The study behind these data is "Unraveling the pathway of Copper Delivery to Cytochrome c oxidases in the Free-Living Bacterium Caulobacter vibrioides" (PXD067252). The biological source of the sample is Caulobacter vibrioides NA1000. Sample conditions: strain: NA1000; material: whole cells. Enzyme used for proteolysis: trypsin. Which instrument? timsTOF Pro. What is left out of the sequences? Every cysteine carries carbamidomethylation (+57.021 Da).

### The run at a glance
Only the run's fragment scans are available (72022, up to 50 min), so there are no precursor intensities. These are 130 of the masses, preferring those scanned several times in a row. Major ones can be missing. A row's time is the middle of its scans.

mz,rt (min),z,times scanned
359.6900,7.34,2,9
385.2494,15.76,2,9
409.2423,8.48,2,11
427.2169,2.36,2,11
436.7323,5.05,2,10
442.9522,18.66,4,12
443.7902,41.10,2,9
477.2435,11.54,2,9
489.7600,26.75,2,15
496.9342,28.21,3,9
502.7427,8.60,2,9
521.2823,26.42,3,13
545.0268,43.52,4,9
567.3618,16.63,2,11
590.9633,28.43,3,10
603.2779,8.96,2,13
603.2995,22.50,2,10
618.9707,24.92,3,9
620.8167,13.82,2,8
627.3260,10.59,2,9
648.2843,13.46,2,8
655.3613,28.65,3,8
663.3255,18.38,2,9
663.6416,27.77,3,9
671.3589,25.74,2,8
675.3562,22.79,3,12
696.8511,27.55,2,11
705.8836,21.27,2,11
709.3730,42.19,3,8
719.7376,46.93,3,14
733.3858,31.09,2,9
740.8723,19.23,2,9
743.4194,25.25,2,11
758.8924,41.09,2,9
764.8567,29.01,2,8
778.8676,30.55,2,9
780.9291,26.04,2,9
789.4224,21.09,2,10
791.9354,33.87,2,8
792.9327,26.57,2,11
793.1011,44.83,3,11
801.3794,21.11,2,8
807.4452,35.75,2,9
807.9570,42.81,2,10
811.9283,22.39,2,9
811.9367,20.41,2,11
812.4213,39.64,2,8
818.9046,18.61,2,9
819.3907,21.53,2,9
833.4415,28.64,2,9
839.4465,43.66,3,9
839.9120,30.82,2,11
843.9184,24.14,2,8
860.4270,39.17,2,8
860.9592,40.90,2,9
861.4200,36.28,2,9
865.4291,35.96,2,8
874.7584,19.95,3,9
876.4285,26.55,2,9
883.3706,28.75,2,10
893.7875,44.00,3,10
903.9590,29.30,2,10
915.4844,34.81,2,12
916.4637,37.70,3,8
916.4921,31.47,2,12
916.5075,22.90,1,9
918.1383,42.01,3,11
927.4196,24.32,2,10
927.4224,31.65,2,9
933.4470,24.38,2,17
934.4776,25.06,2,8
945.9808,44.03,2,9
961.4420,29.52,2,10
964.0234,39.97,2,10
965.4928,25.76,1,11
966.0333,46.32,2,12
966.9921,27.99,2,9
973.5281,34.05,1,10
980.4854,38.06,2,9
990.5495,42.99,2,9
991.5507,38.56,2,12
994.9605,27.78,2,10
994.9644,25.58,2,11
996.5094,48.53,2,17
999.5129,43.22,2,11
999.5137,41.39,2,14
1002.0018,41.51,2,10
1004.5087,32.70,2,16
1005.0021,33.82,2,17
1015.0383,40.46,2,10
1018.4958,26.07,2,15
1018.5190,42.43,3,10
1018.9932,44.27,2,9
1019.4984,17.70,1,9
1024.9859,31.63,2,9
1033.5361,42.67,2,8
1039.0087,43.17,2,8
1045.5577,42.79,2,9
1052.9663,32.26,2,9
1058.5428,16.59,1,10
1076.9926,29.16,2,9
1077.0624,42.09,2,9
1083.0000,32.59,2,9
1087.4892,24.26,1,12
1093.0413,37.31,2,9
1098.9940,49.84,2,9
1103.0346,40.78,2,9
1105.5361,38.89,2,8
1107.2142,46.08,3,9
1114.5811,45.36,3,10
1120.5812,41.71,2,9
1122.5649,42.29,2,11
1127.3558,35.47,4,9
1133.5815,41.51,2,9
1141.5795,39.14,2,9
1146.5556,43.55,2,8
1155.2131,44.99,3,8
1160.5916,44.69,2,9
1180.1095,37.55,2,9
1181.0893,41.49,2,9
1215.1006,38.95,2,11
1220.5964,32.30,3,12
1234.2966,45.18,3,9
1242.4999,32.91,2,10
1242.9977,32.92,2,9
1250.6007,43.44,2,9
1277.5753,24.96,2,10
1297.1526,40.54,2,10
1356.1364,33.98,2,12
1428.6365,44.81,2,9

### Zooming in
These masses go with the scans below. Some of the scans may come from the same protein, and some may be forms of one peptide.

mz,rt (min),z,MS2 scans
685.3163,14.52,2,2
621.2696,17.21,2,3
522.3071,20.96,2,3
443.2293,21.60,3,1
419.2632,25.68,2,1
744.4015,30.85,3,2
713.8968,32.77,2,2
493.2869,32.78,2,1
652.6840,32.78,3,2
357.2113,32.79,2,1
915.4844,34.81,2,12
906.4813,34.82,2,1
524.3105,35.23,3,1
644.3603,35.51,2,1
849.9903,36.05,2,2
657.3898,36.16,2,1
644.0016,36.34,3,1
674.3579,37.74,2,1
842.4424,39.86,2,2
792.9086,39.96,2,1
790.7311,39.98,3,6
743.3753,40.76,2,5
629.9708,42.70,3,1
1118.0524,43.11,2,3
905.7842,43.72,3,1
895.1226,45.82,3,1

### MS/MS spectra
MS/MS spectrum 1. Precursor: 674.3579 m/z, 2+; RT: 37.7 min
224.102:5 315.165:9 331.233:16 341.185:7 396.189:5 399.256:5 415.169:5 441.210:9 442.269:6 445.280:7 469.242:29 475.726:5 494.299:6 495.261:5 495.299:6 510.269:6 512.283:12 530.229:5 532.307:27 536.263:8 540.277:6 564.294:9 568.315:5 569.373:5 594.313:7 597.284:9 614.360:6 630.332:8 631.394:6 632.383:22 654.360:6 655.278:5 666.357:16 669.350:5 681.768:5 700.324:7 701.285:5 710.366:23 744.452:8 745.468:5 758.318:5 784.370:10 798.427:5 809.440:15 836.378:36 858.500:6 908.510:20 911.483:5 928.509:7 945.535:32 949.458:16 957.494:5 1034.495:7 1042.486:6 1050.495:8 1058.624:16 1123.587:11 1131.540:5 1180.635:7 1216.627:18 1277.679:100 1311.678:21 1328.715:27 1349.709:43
Likeliest peptide: LIATIGENMMVR (more likely than not, 80%)
Fragment ions:
  399.256 b4
  536.263 y4
  569.373 b6
  836.378 y7
  949.458 y8
  1050.495 y9
  1216.627 y11-H2O

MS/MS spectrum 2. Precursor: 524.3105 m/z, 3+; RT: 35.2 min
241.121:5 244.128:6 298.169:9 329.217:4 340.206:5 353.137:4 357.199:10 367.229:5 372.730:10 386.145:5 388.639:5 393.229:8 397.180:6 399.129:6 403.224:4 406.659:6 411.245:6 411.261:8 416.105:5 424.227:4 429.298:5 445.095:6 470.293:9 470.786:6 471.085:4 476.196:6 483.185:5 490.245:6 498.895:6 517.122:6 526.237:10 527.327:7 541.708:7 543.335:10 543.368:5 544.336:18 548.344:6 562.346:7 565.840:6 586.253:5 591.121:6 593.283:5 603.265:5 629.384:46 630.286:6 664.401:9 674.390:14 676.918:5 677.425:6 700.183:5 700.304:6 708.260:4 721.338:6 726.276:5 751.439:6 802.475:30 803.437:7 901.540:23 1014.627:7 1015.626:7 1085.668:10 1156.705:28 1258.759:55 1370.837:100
Likeliest peptide: AEITAALVKELREK (almost certain, 99%)
Fragment ions:
  244.128 int. TAA
  393.229 y6-NH3²⁺
  470.293 int. LVKE
  527.327 y4-H2O
  543.335 y9²⁺
  629.384 y11²⁺
  674.390 y5
  676.918 y12-H2O²⁺
  677.425 y12-H2O²⁺+i
  751.439 b8-H2O
  802.475 y6
  901.540 y7
  1014.627 y8
  1015.626 y8+i
  1085.668 y9
  1156.705 y10
  1370.837 y12

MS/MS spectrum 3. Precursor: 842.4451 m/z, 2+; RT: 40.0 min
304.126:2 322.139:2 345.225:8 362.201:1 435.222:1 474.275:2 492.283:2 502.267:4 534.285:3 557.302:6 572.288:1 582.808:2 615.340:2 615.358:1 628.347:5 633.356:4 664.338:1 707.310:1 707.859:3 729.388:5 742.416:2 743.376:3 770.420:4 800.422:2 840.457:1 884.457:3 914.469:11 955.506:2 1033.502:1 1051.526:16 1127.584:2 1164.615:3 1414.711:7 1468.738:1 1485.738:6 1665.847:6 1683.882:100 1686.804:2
Likeliest peptide: VVASYIHNATAPDLGR (almost certain, 99%)
Fragment ions:
  322.139 int. ASY
  345.225 y3
  435.222 int. ASYI
  502.267 b5-H2O
  557.302 y5
  582.808 y11²⁺
  615.358 b6-H2O
  628.347 y6
  633.356 b6
  664.338 y12²⁺
  707.859 y13²⁺
  729.388 y7
  743.376 y14²⁺
  770.420 b7
  800.422 y8
  884.457 b8
  914.469 y9
  955.506 b9
  1033.502 y10-H2O
  1051.526 y10
  1127.584 b11
  1164.615 y11
  1414.711 y13
  1468.738 y14-NH3
  1485.738 y14
  1683.882 precursor

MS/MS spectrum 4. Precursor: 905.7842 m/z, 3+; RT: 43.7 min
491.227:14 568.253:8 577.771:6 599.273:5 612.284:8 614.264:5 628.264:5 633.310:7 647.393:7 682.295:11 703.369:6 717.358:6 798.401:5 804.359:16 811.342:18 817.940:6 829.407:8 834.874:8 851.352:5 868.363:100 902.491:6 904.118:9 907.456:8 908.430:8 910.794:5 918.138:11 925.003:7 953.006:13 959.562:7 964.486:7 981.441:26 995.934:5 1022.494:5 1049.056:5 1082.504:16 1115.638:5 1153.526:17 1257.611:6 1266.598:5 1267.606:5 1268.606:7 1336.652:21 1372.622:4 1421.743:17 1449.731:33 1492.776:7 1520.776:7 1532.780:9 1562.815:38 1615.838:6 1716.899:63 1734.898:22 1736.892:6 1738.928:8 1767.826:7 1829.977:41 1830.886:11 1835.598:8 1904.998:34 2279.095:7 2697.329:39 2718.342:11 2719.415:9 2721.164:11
Likeliest peptide: LAGGETVQDHLTNLIATIGENM[Oxidation]M[Oxidation]VR (highly likely, 90%)
Fragment ions:
  491.227 y8²⁺
  568.253 y4
  682.295 y5
  811.342 y6
  851.352 y7-NH3
  868.363 y7
  953.006 b19²⁺
  981.441 y8
  1082.504 y9
  1153.526 y10
  1257.611 y23-NH3²⁺
  1266.598 y11
  1267.606 y11+i
  1268.606 y11+2i
  1336.652 b13
  1421.743 a14
  1449.731 b14
  1562.815 b15
  1615.838 b16-H2O
  1716.899 b17-H2O
  1734.898 b17
  1829.977 b18-H2O
  1904.998 b19

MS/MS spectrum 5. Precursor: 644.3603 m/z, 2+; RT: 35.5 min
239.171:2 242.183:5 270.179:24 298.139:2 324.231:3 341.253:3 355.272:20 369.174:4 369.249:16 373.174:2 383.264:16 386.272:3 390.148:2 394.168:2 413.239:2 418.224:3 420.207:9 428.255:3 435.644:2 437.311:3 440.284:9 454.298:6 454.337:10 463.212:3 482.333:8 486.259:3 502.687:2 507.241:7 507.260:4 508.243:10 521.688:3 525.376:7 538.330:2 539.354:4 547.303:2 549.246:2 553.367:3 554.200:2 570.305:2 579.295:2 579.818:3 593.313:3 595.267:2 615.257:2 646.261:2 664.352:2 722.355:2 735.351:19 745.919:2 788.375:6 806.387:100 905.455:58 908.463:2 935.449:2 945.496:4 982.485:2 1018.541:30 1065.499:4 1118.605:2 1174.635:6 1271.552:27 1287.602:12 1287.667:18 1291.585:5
Likeliest peptide: IGVLVAVESTGDK (almost certain, 99%)
Fragment ions:
  242.183 a3
  270.179 b3
  355.272 a4
  369.249 int. GVLV
  383.264 b4
  420.207 y4
  454.337 a5
  482.333 b5
  507.241 y5
  525.376 a6
  553.367 b6
  735.351 y7
  788.375 y8-H2O
  806.387 y8
  905.455 y9
  1018.541 y10
  1174.635 y12

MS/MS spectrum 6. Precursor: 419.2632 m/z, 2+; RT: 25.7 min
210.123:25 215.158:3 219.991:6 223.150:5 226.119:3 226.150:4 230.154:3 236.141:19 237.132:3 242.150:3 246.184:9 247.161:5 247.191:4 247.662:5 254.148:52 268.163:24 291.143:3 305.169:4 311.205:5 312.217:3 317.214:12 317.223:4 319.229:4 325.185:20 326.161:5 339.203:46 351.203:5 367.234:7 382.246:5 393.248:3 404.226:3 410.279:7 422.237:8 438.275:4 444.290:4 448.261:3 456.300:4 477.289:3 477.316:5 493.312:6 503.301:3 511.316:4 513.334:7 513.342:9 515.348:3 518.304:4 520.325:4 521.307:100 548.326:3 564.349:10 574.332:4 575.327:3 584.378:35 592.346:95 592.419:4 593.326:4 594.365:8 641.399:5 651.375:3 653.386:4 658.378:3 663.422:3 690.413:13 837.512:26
Likeliest peptide: T[Dehydrated]LGAPVAVK (highly likely, 90%)
Fragment ions:
  226.119 int. GAP
  236.141 b3-H2O
  242.150 int. LGA
  246.184 y2
  254.148 b3
  268.163 int. APV
  317.214 y3
  325.185 b4
  339.203 int. LGAP
  367.234 int. PVAV
  404.226 b5-H2O
  422.237 b5
  493.312 a6
  503.301 b6-H2O
  513.342 y5
  521.307 b6
  564.349 a7
  574.332 b7-H2O
  584.378 y6
  592.346 b7
  641.399 y7

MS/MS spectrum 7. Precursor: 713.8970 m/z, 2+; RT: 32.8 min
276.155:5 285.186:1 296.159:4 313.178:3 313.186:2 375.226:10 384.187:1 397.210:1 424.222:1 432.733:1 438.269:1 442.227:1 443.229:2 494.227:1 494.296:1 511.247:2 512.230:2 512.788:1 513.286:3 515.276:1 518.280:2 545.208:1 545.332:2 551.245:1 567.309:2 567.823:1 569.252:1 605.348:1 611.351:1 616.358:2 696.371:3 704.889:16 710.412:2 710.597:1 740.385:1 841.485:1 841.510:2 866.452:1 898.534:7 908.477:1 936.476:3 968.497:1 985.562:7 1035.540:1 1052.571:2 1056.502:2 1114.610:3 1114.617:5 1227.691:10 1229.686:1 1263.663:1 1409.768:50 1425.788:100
Likeliest peptide: QALESGKPAAVVEK (almost certain, 99%)
Fragment ions:
  276.155 y2
  296.159 b3-NH3
  313.186 b3
  375.226 y3
  397.210 b8-H2O²⁺
  424.222 b4-H2O
  432.733 b9-H2O²⁺
  438.269 int. PAAVV
  442.227 b4
  511.247 b5-H2O
  512.230 b5-NH3
  518.280 b11-NH3²⁺
  545.332 y5
  567.309 b12-H2O²⁺
  569.252 b6-NH3
  605.348 y12-H2O²⁺
  616.358 y6
  696.371 b7-H2O
  704.889 precursor-H2O²⁺
  841.510 y8
  898.534 y9
  936.476 b10-NH3
  985.562 y10
  1035.540 b11-NH3
  1052.571 b11
  1114.610 y11
  1227.691 y12
  1263.663 b13-NH3

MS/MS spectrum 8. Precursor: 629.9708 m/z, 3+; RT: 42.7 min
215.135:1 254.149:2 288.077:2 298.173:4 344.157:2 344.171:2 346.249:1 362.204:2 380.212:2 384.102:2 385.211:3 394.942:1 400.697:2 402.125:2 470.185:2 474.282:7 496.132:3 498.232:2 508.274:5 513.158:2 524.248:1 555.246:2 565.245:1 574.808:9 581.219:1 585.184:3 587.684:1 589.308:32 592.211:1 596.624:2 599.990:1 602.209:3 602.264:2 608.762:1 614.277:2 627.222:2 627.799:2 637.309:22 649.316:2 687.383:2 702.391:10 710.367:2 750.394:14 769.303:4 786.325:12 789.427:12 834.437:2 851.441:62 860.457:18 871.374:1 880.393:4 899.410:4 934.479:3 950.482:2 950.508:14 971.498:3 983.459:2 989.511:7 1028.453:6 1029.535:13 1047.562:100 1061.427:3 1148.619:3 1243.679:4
Likeliest peptide: ALAENN[Deamidated]GDIEASIDWLR (highly likely, 85%); or ALAEN[Deamidated]NGDIEASIDWLR (less likely, 10%)
The site of the modification is ambiguous.
Fragment ions under the best match:
  385.211 b4
  402.125 int. NN[Deamidated]GD
  474.282 y3
  589.308 y4
  614.277 b6
  702.391 y5
  769.303 b8-NH3
  786.325 b8
  789.427 y6
  860.457 y7
  899.410 b9
  971.498 y8-H2O
  989.511 y8
  1028.453 b10

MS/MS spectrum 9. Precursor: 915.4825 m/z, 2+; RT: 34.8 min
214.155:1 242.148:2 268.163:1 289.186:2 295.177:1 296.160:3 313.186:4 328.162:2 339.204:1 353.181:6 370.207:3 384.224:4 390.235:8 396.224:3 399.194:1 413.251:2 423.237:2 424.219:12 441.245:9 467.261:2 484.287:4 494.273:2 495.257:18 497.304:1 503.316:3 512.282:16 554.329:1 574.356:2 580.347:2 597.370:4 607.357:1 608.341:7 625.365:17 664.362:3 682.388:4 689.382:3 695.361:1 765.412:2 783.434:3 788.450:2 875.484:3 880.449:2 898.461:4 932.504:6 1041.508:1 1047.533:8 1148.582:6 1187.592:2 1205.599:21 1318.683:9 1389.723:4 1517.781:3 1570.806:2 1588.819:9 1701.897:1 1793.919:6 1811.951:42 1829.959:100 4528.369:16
Likeliest peptide: QIAGAALGTDGSVDAITAAK (almost certain, 99%)
Fragment ions:
  214.155 a2
  242.148 b2
  289.186 y3
  295.177 b3-H2O
  296.160 b3-NH3
  313.186 b3
  353.181 b4-NH3
  370.207 b4
  390.235 y4
  413.251 a5
  423.237 b5-H2O
  424.219 b5-NH3
  441.245 b5
  484.287 a6
  494.273 b6-H2O
  495.257 b6-NH3
  503.316 y5
  512.282 b6
  574.356 y6
  597.370 a7
  607.357 b7-H2O
  608.341 b7-NH3
  625.365 b7
  682.388 b8
  689.382 y7
  695.361 y15²⁺
  783.434 b9
  788.450 y8
  875.484 y9
  880.449 b10-H2O
  898.461 b10
  932.504 y10
  1047.533 y11
  1148.582 y12
  1187.592 y13-H2O
  1205.599 y13
  1318.683 y14
  1389.723 y15
  1517.781 y17
  1570.806 y18-H2O
  1588.819 y18
  1701.897 y19
  1829.959 precursor

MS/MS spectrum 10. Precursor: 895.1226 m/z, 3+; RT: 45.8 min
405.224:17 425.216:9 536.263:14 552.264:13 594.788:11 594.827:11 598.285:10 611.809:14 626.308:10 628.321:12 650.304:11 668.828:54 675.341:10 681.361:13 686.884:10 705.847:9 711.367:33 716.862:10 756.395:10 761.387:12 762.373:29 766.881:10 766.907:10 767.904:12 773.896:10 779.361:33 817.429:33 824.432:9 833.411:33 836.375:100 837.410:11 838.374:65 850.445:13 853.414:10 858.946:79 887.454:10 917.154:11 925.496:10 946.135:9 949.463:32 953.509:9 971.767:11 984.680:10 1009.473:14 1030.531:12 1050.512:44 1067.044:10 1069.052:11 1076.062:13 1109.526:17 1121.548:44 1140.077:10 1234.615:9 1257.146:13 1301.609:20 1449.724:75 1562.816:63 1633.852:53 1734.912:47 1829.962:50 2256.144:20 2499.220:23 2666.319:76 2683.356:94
Against scan 4, the neutral mass is about 31.98 Da lighter. Shared peaks include that scan's b14, b15 and b17. Shifted by that mass: that scan's y4 to 536.263, y5 to 650.304, y6 to 779.361, y7 to 836.375, y8 to 949.463.
Likeliest peptide: LAGGETVQDHLTNLIATIGENMMVR (almost certain, 99%)
Fragment ions:
  405.224 y3
  536.263 y4
  552.264 y10-H2O²⁺
  611.809 b12²⁺
  628.321 b7
  650.304 y5
  668.828 b13²⁺
  716.862 b14-NH3²⁺
  756.395 b8
  779.361 y6
  817.429 b16²⁺
  836.375 y7
  853.414 b9-H2O
  858.946 b17-H2O²⁺
  949.463 y8
  1050.512 y9
  1069.052 y19-H2O²⁺
  1121.548 b11
  1140.077 b22²⁺
  1234.615 y11
  1449.724 b14
  1562.816 b15
  1633.852 b16
  1734.912 b17
  1829.962 b18-H2O
  2256.144 y20
  2499.220 y23
  2683.356 precursor
Probable co-eluting peptide: TFHIGGTAQVAEQSFFEASNEGTVR/3 at m/z 895.09, with y6 675.341, y7 762.373, y8 833.411, y10 1109.526

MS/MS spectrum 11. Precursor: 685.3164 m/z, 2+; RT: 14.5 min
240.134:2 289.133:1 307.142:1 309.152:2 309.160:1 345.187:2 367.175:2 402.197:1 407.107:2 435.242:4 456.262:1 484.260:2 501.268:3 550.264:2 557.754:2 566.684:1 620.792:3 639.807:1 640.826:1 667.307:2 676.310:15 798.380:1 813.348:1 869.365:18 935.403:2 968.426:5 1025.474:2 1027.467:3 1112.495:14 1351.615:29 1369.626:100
Likeliest peptide: EKSGVGMMDCKK (almost certain, 98%)
Fragment ions:
  240.134 b2-H2O
  402.197 b4
  407.107 int. MDC
  435.242 y3
  501.268 b5
  550.264 y4
  620.792 y11²⁺
  676.310 precursor-H2O²⁺
  869.365 y7
  935.403 b9
  968.426 y8
  1025.474 y9
  1112.495 y10
  1369.626 precursor

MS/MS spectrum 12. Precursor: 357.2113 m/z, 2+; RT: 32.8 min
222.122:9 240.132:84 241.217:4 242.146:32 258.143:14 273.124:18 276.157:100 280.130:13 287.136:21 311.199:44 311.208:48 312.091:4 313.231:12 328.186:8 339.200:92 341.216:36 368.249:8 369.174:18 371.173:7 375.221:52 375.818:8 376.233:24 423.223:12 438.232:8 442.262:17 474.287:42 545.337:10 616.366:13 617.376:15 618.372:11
Against scan 7, this peptide measures about 713.37 Da lighter. The peaks in common include that scan's y2, y3, y5 and y6. Moved by the same mass: that scan's b11 to 339.200 (b4 here).
Likeliest peptide: PAAVVEK (almost certain, 98%)
Fragment ions:
  222.122 b3-H2O
  240.132 b3
  258.143 y2-H2O
  276.157 y2
  311.208 a4
  328.186 int. VVE
  339.200 b4
  341.216 int. AAVV
  375.221 y3
  474.287 y4
  545.337 y5
  616.366 y6

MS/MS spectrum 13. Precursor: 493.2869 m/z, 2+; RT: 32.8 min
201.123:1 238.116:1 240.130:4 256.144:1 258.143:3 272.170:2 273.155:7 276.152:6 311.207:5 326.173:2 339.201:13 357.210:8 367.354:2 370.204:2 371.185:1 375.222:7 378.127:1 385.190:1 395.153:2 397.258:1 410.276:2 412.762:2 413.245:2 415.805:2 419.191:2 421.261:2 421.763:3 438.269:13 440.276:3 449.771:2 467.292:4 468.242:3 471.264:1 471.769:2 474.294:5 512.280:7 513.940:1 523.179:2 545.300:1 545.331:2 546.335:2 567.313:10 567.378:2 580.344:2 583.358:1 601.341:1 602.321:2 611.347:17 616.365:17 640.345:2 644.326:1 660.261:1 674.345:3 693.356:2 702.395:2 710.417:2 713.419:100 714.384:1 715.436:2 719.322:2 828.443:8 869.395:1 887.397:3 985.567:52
Compared with scan 12, this peptide measures about 272.15 Da heavier. Shared peaks include that scan's y2, y3, y4, y5 and y6. Moved by the same mass: scan 12's b3 to 512.280 (b6 here), b4 to 611.347 (b7 here).
Likeliest peptide: SGKPAAVVEK (almost certain, 99%)
Fragment ions:
  258.143 y2-H2O
  273.155 b3
  276.152 y2
  339.201 int. PAAV
  357.210 y7²⁺
  370.204 b4
  375.222 y3
  421.261 y8²⁺
  438.269 int. PAAVV
  449.771 y9²⁺
  474.294 y4
  512.280 b6
  545.331 y5
  567.313 int. PAAVVE
  583.358 a7
  611.347 b7
  616.365 y6
  710.417 b8
  713.419 y7
  985.567 precursor

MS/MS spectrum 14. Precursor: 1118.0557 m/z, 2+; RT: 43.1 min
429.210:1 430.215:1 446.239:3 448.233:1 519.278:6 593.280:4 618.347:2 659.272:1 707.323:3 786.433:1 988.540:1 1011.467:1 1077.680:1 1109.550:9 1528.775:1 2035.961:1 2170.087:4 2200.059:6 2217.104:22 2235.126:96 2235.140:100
Likeliest peptide: QAFVM[Oxidation]NPDQTVEQLVAETAK (highly likely, 90%)
Fragment ions:
  429.210 b4-NH3
  446.239 b4
  448.233 y4
  519.278 y5
  593.280 b5
  618.347 y6
  707.323 b6
  988.540 y9
  1109.550 precursor-NH3²⁺
  1528.775 y14
  2035.961 y18

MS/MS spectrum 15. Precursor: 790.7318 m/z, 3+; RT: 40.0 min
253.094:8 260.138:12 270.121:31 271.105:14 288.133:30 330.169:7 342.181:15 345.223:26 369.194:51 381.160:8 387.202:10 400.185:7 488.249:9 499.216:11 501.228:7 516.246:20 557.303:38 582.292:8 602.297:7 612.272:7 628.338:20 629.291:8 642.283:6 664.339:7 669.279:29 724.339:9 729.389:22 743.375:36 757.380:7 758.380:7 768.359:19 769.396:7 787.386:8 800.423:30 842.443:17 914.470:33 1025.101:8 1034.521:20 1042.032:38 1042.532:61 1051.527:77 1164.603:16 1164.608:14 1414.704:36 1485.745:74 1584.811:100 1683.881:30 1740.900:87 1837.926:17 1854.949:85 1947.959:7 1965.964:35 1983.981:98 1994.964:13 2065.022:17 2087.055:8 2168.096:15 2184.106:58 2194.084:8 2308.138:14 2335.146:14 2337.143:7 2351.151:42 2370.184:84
Relative to scan 3, the neutral mass is about 686.30 Da heavier. Shared peaks include that scan's y8, y9, y10, y11, y12²⁺, y13, y14 and y14²⁺.
Likeliest peptide: WTVENGVVASYIHNATAPDLGR (almost certain, 99%)
Fragment ions:
  260.138 a2
  270.121 b2-H2O
  288.133 b2
  345.223 y3
  369.194 b3-H2O
  387.202 b3
  400.185 int. VENG
  488.249 a4
  516.246 b4
  557.303 y5
  612.272 b5-H2O
  628.338 y6
  664.339 y12²⁺
  729.389 y7
  743.375 y14²⁺
  768.359 b7-H2O
  800.423 y8
  842.443 y16²⁺
  914.470 y9
  1042.032 y20²⁺
  1042.532 y20²⁺+i
  1051.527 y10
  1164.608 y11
  1414.704 y13
  1485.745 y14
  1584.811 y15
  1683.881 y16
  1740.900 y17
  1837.926 y18-NH3
  1854.949 y18
  1965.964 y19-H2O
  1983.981 y19
  2065.022 y20-H2O
  2184.106 y21
  2370.184 precursor

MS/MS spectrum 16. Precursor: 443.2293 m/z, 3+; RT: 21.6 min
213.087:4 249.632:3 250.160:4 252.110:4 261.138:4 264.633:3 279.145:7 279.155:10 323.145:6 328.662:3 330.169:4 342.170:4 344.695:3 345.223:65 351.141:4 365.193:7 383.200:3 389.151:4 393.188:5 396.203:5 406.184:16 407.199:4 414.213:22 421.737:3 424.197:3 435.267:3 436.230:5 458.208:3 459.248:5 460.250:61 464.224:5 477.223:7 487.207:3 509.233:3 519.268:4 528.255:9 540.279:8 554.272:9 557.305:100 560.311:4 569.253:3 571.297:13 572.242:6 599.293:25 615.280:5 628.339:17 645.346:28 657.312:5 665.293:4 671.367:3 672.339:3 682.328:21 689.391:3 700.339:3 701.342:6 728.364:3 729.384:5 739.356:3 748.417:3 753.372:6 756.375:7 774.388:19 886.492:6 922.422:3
Compared with scan 3, the neutral mass is about 356.21 Da lighter. Shared peaks include that scan's y3, y5, y6 and y7. Shifted by that mass: scan 3's b7 to 414.213 (b3 here), b8 to 528.255 (b4 here), b9 to 599.293 (b5 here).
Likeliest peptide: YIHNATAPDLGR (almost certain, 99%)
Fragment ions:
  213.087 int. PD
  252.110 int. HN
  264.633 b4²⁺
  279.155 y5²⁺
  323.145 int. HNA
  345.223 y3
  365.193 y7²⁺
  396.203 b3-H2O
  414.213 b3
  436.230 int. IHNA
  460.250 y4
  528.255 b4
  540.279 y5-NH3
  557.305 y5
  571.297 a5
  599.293 b5
  628.339 y6
  682.328 b6-H2O
  700.339 b6
  729.384 y7
  753.372 b7-H2O

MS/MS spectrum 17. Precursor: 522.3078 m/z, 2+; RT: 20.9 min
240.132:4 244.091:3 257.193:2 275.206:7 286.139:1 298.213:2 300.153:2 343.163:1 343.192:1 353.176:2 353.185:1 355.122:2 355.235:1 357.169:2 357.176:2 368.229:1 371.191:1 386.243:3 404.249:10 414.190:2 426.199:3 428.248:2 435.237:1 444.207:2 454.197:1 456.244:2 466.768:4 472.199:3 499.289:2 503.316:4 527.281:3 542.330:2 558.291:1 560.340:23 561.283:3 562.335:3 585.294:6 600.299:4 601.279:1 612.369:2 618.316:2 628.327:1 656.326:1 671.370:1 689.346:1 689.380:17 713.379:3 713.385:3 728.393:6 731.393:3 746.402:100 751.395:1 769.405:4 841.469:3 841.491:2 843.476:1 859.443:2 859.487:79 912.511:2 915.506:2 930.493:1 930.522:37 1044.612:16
Likeliest peptide: LALGEGVEKK (almost certain, 99%)
Fragment ions:
  244.091 int. GEG
  275.206 y2
  286.139 int. EGV
  298.213 b3
  300.153 int. LGE
  355.235 b4
  357.176 int. LGEG
  371.191 int. ALGE
  386.243 y3-H2O
  404.249 y3
  503.316 y4
  542.330 y5-H2O
  560.340 y5
  671.370 y6-H2O
  689.380 y6
  728.393 y7-H2O
  746.402 y7
  751.395 b8-H2O
  769.405 b8
  841.469 y8-H2O
  859.487 y8
  912.511 y9-H2O
  930.522 y9

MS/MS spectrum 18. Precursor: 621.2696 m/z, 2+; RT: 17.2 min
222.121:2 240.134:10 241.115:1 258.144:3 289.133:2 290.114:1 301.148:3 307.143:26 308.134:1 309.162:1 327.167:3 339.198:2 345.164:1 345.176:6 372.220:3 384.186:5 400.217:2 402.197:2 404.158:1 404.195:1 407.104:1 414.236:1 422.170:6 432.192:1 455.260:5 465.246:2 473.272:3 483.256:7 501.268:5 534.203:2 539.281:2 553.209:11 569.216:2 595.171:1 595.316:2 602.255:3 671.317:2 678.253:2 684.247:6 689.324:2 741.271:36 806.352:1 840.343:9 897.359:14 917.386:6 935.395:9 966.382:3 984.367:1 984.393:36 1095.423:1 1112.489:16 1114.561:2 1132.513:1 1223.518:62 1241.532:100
Against scan 11, this peptide measures about 128.09 Da lighter. Shared peaks include scan 11's b4, b5 and b9. Moved by the same mass: scan 11's y3 to 307.143 (y2 here), y4 to 422.170 (y3 here), y7 to 741.271 (y6 here), y8 to 840.343 (y7 here), y10 to 984.393 (y9 here).
Likeliest peptide: EKSGVGMMDCK (almost certain, 99%)
Fragment ions:
  240.134 b2-H2O
  241.115 b2-NH3
  258.144 b2
  289.133 y2-H2O
  290.114 y2-NH3
  301.148 int. SGVG
  307.143 y2
  327.167 b3-H2O
  345.164 b7²⁺
  345.176 b3
  372.220 int. KSGV
  384.186 b4-H2O
  402.197 b4
  404.158 y3-H2O
  407.104 int. MDC
  422.170 y3
  473.272 a5
  483.256 b5-H2O
  501.268 b5
  553.209 y4
  671.317 b7-H2O
  684.247 y5
  689.324 b7
  741.271 y6
  840.343 y7
  897.359 y8
  917.386 b9-H2O
  935.395 b9
  966.382 y9-H2O
  984.393 y9
  1095.423 b10
  1112.489 y10
  1241.532 precursor

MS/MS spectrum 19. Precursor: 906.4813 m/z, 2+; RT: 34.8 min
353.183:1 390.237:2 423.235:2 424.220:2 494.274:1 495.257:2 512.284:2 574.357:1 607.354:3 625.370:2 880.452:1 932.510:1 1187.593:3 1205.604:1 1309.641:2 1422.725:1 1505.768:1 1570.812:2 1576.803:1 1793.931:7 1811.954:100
Likeliest peptide: QIAGAALGT[Dehydrated]DGSVDAITAAK (less likely, 25%); or QIAGAALGTD[Dehydrated]GSVDAITAAK (less likely, 10%)
The site of the modification is ambiguous.
Fragment ions under the best match:
  353.183 b4-NH3
  390.237 y4
  423.235 b5-H2O
  424.220 b5-NH3
  494.274 b6-H2O
  495.257 b6-NH3
  512.284 b6
  574.357 y6
  607.354 b7-H2O
  625.370 b7
  880.452 b10
  932.510 y10
  1187.593 y13
  1309.641 b15
  1422.725 b16
  1505.768 b17-H2O
  1570.812 y18
  1576.803 b18-H2O
  1811.954 precursor

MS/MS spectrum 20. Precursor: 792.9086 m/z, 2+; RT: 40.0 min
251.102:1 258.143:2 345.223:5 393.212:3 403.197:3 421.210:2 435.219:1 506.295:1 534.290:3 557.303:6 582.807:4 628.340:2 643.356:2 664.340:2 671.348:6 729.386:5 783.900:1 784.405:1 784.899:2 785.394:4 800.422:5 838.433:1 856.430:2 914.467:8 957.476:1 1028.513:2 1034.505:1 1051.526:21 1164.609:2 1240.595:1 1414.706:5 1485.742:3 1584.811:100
Relative to scan 3, this peptide measures about 99.07 Da lighter. Recurring here: that scan's y8, y9, y10, y11, y11²⁺, y12²⁺, y13 and y14. Shifted by that mass: scan 3's b6 to 534.290 (b5 here), b7 to 671.348 (b6 here), b8 to 785.394 (b7 here), b9 to 856.430 (b8 here), b11 to 1028.513 (b10 here).
Likeliest peptide: VASYIHNATAPDLGR (almost certain, 99%)
Fragment ions:
  251.102 int. SY
  258.143 b3
  345.223 y3
  393.212 a4
  403.197 b4-H2O
  421.210 b4
  435.219 int. ASYI
  506.295 a5
  534.290 b5
  557.303 y5
  582.807 y11²⁺
  628.340 y6
  643.356 a6
  664.340 y12²⁺
  671.348 b6
  729.386 y7
  783.900 precursor-H2O²⁺
  784.405 precursor-H2O²⁺+i
  785.394 b7
  800.422 y8
  856.430 b8
  914.467 y9
  957.476 b9
  1028.513 b10
  1034.505 y10-NH3
  1051.526 y10
  1164.609 y11
  1240.595 b12
  1414.706 y13
  1485.742 y14
  1584.811 precursor

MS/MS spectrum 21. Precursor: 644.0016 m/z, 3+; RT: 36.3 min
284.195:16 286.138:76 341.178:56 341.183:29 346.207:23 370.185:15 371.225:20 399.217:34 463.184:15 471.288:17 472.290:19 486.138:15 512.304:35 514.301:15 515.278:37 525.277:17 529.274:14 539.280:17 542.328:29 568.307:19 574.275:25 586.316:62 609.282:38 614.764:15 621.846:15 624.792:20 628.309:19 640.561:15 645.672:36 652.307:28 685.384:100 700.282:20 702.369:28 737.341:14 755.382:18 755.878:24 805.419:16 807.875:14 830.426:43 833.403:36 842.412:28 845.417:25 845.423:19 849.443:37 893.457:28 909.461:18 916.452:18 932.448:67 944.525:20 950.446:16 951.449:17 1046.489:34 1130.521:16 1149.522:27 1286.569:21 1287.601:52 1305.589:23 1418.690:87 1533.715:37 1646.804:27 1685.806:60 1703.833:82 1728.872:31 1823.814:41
Likeliest peptide: unassigned

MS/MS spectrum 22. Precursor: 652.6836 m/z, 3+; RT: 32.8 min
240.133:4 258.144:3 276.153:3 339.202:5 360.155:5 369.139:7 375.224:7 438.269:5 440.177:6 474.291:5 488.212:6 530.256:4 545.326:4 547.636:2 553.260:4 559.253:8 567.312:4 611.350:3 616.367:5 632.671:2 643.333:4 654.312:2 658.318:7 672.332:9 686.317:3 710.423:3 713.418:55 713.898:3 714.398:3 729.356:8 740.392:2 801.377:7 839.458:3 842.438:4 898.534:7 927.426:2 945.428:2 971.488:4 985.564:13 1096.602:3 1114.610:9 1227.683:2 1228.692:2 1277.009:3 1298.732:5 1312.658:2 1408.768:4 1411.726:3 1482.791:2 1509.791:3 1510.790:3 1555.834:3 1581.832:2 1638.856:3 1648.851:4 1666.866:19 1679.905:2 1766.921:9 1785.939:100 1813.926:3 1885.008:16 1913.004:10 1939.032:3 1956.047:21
Relative to scan 7, the neutral mass is about 529.25 Da heavier. The peaks in common include scan 7's y2, y3, y5, y6, y9, y10, y11 and y12. Moved by the same mass: that scan's b3 to 842.438 (b8 here), b4 to 971.488 (b9 here), b11 to 1581.832 (b16 here).
Likeliest peptide: AVFT[Dehydrated]EQALESGKPAAVVEK (more likely than not, 80%); or AVFTE[Dehydrated]QALESGKPAAVVEK (less likely, 10%)
The site of the modification is ambiguous.
Fragment ions under the best match:
  240.133 int. PAA
  258.144 y2-H2O
  276.153 y2
  339.202 int. PAAV
  360.155 int. FT[Dehydrated]E
  375.224 y3
  438.269 int. PAAVV
  474.291 y4
  488.212 int. FT[Dehydrated]EQ
  530.256 b5
  545.326 y5
  567.312 int. PAAVVE
  616.367 y6
  658.318 b6
  713.418 y7
  713.898 y14²⁺
  714.398 y14²⁺+i
  729.356 b7
  842.438 b8
  898.534 y9
  971.488 b9
  985.564 y10
  1096.602 y11-H2O
  1114.610 y11
  1227.683 y12
  1228.692 y12+i
  1298.732 y13
  1408.768 y14-H2O
  1411.726 b14
  1555.834 y15
  1581.832 b16
  1638.856 y16
  1785.939 y17
  1885.008 y18
  1956.047 precursor

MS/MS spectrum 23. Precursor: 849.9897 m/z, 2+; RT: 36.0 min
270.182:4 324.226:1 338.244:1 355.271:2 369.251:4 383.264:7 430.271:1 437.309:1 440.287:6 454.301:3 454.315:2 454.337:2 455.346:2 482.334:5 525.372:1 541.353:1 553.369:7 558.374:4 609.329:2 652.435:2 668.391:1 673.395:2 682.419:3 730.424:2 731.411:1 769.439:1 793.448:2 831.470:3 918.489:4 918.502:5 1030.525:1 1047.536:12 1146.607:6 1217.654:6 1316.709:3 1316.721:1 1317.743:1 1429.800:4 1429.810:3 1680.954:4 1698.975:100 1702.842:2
Relative to scan 5, the neutral mass is about 411.26 Da heavier. Shared peaks include scan 5's b3, b4, b5 and b6. Shifted by that mass: that scan's y4 to 831.470 (y8 here), y5 to 918.502 (y9 here), y7 to 1146.607 (y11 here), y8 to 1217.654 (y12 here), y9 to 1316.721 (y13 here).
Likeliest peptide: IGVLVAVESTGDKAALR (almost certain, 99%)
Fragment ions:
  270.182 b3
  355.271 a4
  369.251 int. GVLV
  383.264 b4
  430.271 y4
  454.337 a5
  482.334 b5
  541.353 y5-NH3
  553.369 b6
  558.374 y5
  609.329 y12²⁺
  652.435 b7
  673.395 y6
  730.424 y7
  793.448 y16²⁺
  831.470 y8
  918.502 y9
  1030.525 y10-NH3
  1047.536 y10
  1146.607 y11
  1217.654 y12
  1316.721 y13
  1429.800 y14
  1698.975 precursor

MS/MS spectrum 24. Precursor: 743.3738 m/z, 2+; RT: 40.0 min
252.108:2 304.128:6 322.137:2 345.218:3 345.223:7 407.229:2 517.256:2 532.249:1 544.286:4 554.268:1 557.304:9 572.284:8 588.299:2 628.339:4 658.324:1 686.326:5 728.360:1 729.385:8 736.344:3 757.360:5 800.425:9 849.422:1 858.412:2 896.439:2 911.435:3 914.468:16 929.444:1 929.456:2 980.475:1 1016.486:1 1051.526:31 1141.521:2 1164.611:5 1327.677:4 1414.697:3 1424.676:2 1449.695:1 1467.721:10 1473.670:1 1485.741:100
Against scan 20, this peptide measures about 99.07 Da lighter. The peaks in common include that scan's y5, y6, y7, y8, y9, y10, y11 and y13. Shifted by that mass: that scan's b4 to 322.137 (b3 here), b6 to 572.284 (b5 here), b7 to 686.326 (b6 here), b8 to 757.360 (b7 here), b9 to 858.412 (b8 here).
Likeliest peptide: ASYIHNATAPDLGR (almost certain, 99%)
Fragment ions:
  252.108 int. HN
  304.128 b3-H2O
  322.137 b3
  345.223 y3
  517.256 y10-H2O²⁺
  544.286 a5
  554.268 b5-H2O
  557.304 y5
  572.284 b5
  628.339 y6
  686.326 b6
  729.385 y7
  757.360 b7
  800.425 y8
  858.412 b8
  911.435 b9-H2O
  914.468 y9
  929.444 b9
  1051.526 y10
  1141.521 b11
  1164.611 y11
  1327.677 y12
  1414.697 y13
  1485.741 precursor

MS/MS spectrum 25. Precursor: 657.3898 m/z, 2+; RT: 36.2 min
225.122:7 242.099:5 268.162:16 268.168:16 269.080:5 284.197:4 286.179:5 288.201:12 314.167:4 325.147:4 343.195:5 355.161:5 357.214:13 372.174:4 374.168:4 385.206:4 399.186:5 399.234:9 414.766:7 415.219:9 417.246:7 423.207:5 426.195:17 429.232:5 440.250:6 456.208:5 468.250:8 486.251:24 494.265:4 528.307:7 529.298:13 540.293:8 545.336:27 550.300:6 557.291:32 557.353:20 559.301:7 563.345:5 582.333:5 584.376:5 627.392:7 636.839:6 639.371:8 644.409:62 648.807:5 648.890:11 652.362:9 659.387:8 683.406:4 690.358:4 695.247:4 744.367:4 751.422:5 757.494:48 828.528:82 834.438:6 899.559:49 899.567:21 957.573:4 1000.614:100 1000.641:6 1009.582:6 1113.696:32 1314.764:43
Relative to scan 2, this peptide measures about 257.14 Da lighter. Moved by the same mass: scan 2's y5 to 417.246 (y3 here), y6 to 545.336 (y4 here), y7 to 644.409 (y5 here), y8 to 757.494 (y6 here), y9 to 828.528 (y7 here).
Likeliest peptide: AEITAALVKELR (almost certain, 99%)
Fragment ions:
  284.197 int. ALV
  286.179 a3
  288.201 y2
  314.167 b3
  357.214 int. VKE
  399.234 y3-H2O
  414.766 y7²⁺
  415.219 b4
  417.246 y3
  468.250 b5-H2O
  486.251 b5
  528.307 y4-NH3
  529.298 a6
  545.336 y4
  557.291 b6
  557.353 y10²⁺
  627.392 y5-NH3
  644.409 y5
  648.890 precursor-NH3²⁺
  652.362 b7-H2O
  751.422 b8-H2O
  757.494 y6
  828.528 y7
  899.567 y8
  1000.614 y9
  1113.696 y10

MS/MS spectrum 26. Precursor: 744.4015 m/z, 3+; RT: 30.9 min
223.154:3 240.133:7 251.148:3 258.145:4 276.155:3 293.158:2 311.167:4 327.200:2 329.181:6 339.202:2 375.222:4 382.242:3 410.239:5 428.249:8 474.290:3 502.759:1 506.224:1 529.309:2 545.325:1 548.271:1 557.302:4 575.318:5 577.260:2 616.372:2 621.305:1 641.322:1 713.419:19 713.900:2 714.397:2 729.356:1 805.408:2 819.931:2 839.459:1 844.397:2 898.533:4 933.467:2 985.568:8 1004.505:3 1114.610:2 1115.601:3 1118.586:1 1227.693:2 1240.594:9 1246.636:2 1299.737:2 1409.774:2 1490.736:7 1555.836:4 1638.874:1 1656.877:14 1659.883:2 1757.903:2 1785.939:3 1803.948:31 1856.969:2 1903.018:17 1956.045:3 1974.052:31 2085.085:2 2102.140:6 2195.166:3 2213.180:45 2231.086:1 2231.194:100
Against scan 7, the neutral mass is about 804.40 Da heavier. Recurring here: that scan's y2, y3, y5, y6, y9, y10, y11 and y12. Moved by the same mass: scan 7's b4 to 1246.636 (b11 here), b11 to 1856.969 (b18 here).
Likeliest peptide: EKAVFTEQALESGKPAAVVEK (almost certain, 99%)
Fragment ions:
  240.133 b2-H2O
  258.145 b2
  276.155 y2
  311.167 b3-H2O
  329.181 b3
  339.202 int. PAAV
  375.222 y3
  410.239 b4-H2O
  428.249 b4
  474.290 y4
  502.759 b9²⁺
  506.224 int. FTEQ
  545.325 y5
  557.302 b5-H2O
  575.318 b5
  616.372 y6
  713.419 y7
  713.900 y14²⁺
  714.397 y14²⁺+i
  805.408 b7
  819.931 y16-H2O²⁺
  898.533 y9
  933.467 b8
  985.568 y10
  1004.505 b9
  1114.610 y11
  1227.693 y12
  1246.636 b11
  1409.774 y14-NH3
  1555.836 y15
  1638.874 y16-H2O
  1656.877 y16
  1757.903 b17
  1785.939 y17-H2O
  1803.948 y17
  1856.969 b18
  1903.018 y18
  1956.045 b19
  1974.052 y19
  2085.085 b20
  2102.140 y20
  2231.194 precursor

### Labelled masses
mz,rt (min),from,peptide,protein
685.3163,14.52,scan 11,EKSGVGMMDCKK,tsf
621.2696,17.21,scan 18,EKSGVGMMDCK,tsf
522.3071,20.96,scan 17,LALGEGVEKK,tsf
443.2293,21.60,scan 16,YIHNATAPDLGR,tsf
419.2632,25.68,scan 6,T[Dehydrated]LGAPVAVK,tsf
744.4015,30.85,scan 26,EKAVFTEQALESGKPAAVVEK,tsf
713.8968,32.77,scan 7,QALESGKPAAVVEK,tsf
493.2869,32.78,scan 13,SGKPAAVVEK,tsf
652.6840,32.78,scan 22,AVFT[Dehydrated]EQALESGKPAAVVEK (site uncertain),tsf
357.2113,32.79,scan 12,PAAVVEK,tsf
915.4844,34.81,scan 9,QIAGAALGTDGSVDAITAAK,tsf
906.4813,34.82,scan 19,QIAGAALGT[Dehydrated]DGSVDAITAAK (only a guess),"tsf, if the peptide is right"
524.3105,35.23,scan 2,AEITAALVKELREK,tsf
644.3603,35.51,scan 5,IGVLVAVESTGDK,tsf
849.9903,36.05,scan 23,IGVLVAVESTGDKAALR,tsf
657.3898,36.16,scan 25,AEITAALVKELR,tsf
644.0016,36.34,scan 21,unknown,-
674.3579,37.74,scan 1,LIATIGENMMVR (uncertain),"tsf, if the peptide is right"
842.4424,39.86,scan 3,VVASYIHNATAPDLGR,tsf
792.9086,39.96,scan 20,VASYIHNATAPDLGR,tsf
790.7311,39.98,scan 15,WTVENGVVASYIHNATAPDLGR,tsf
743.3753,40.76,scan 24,ASYIHNATAPDLGR,tsf
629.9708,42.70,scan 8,ALAENN[Deamidated]GDIEASIDWLR (site uncertain),tsf
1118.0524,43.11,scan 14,QAFVM[Oxidation]NPDQTVEQLVAETAK,tsf
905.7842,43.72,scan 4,LAGGETVQDHLTNLIATIGENM[Oxidation]M[Oxidation]VR,tsf
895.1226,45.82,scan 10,LAGGETVQDHLTNLIATIGENMMVR,tsf

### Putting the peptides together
- Scans 2, 3, 4, 5, 6, 7, 8, 9, 10, 11, 12, 13, 14, 15, 16, 17, 18, 20, 22, 23, 24, 25 and 26: 22 peptides of Elongation factor Ts (tsf, B8GWS2). These scans cover residues 2-42, 99-143, 148-186, 217-237, 255-283 and 288-297 of its 312 residues. Scans 1 and 19 may belong here too.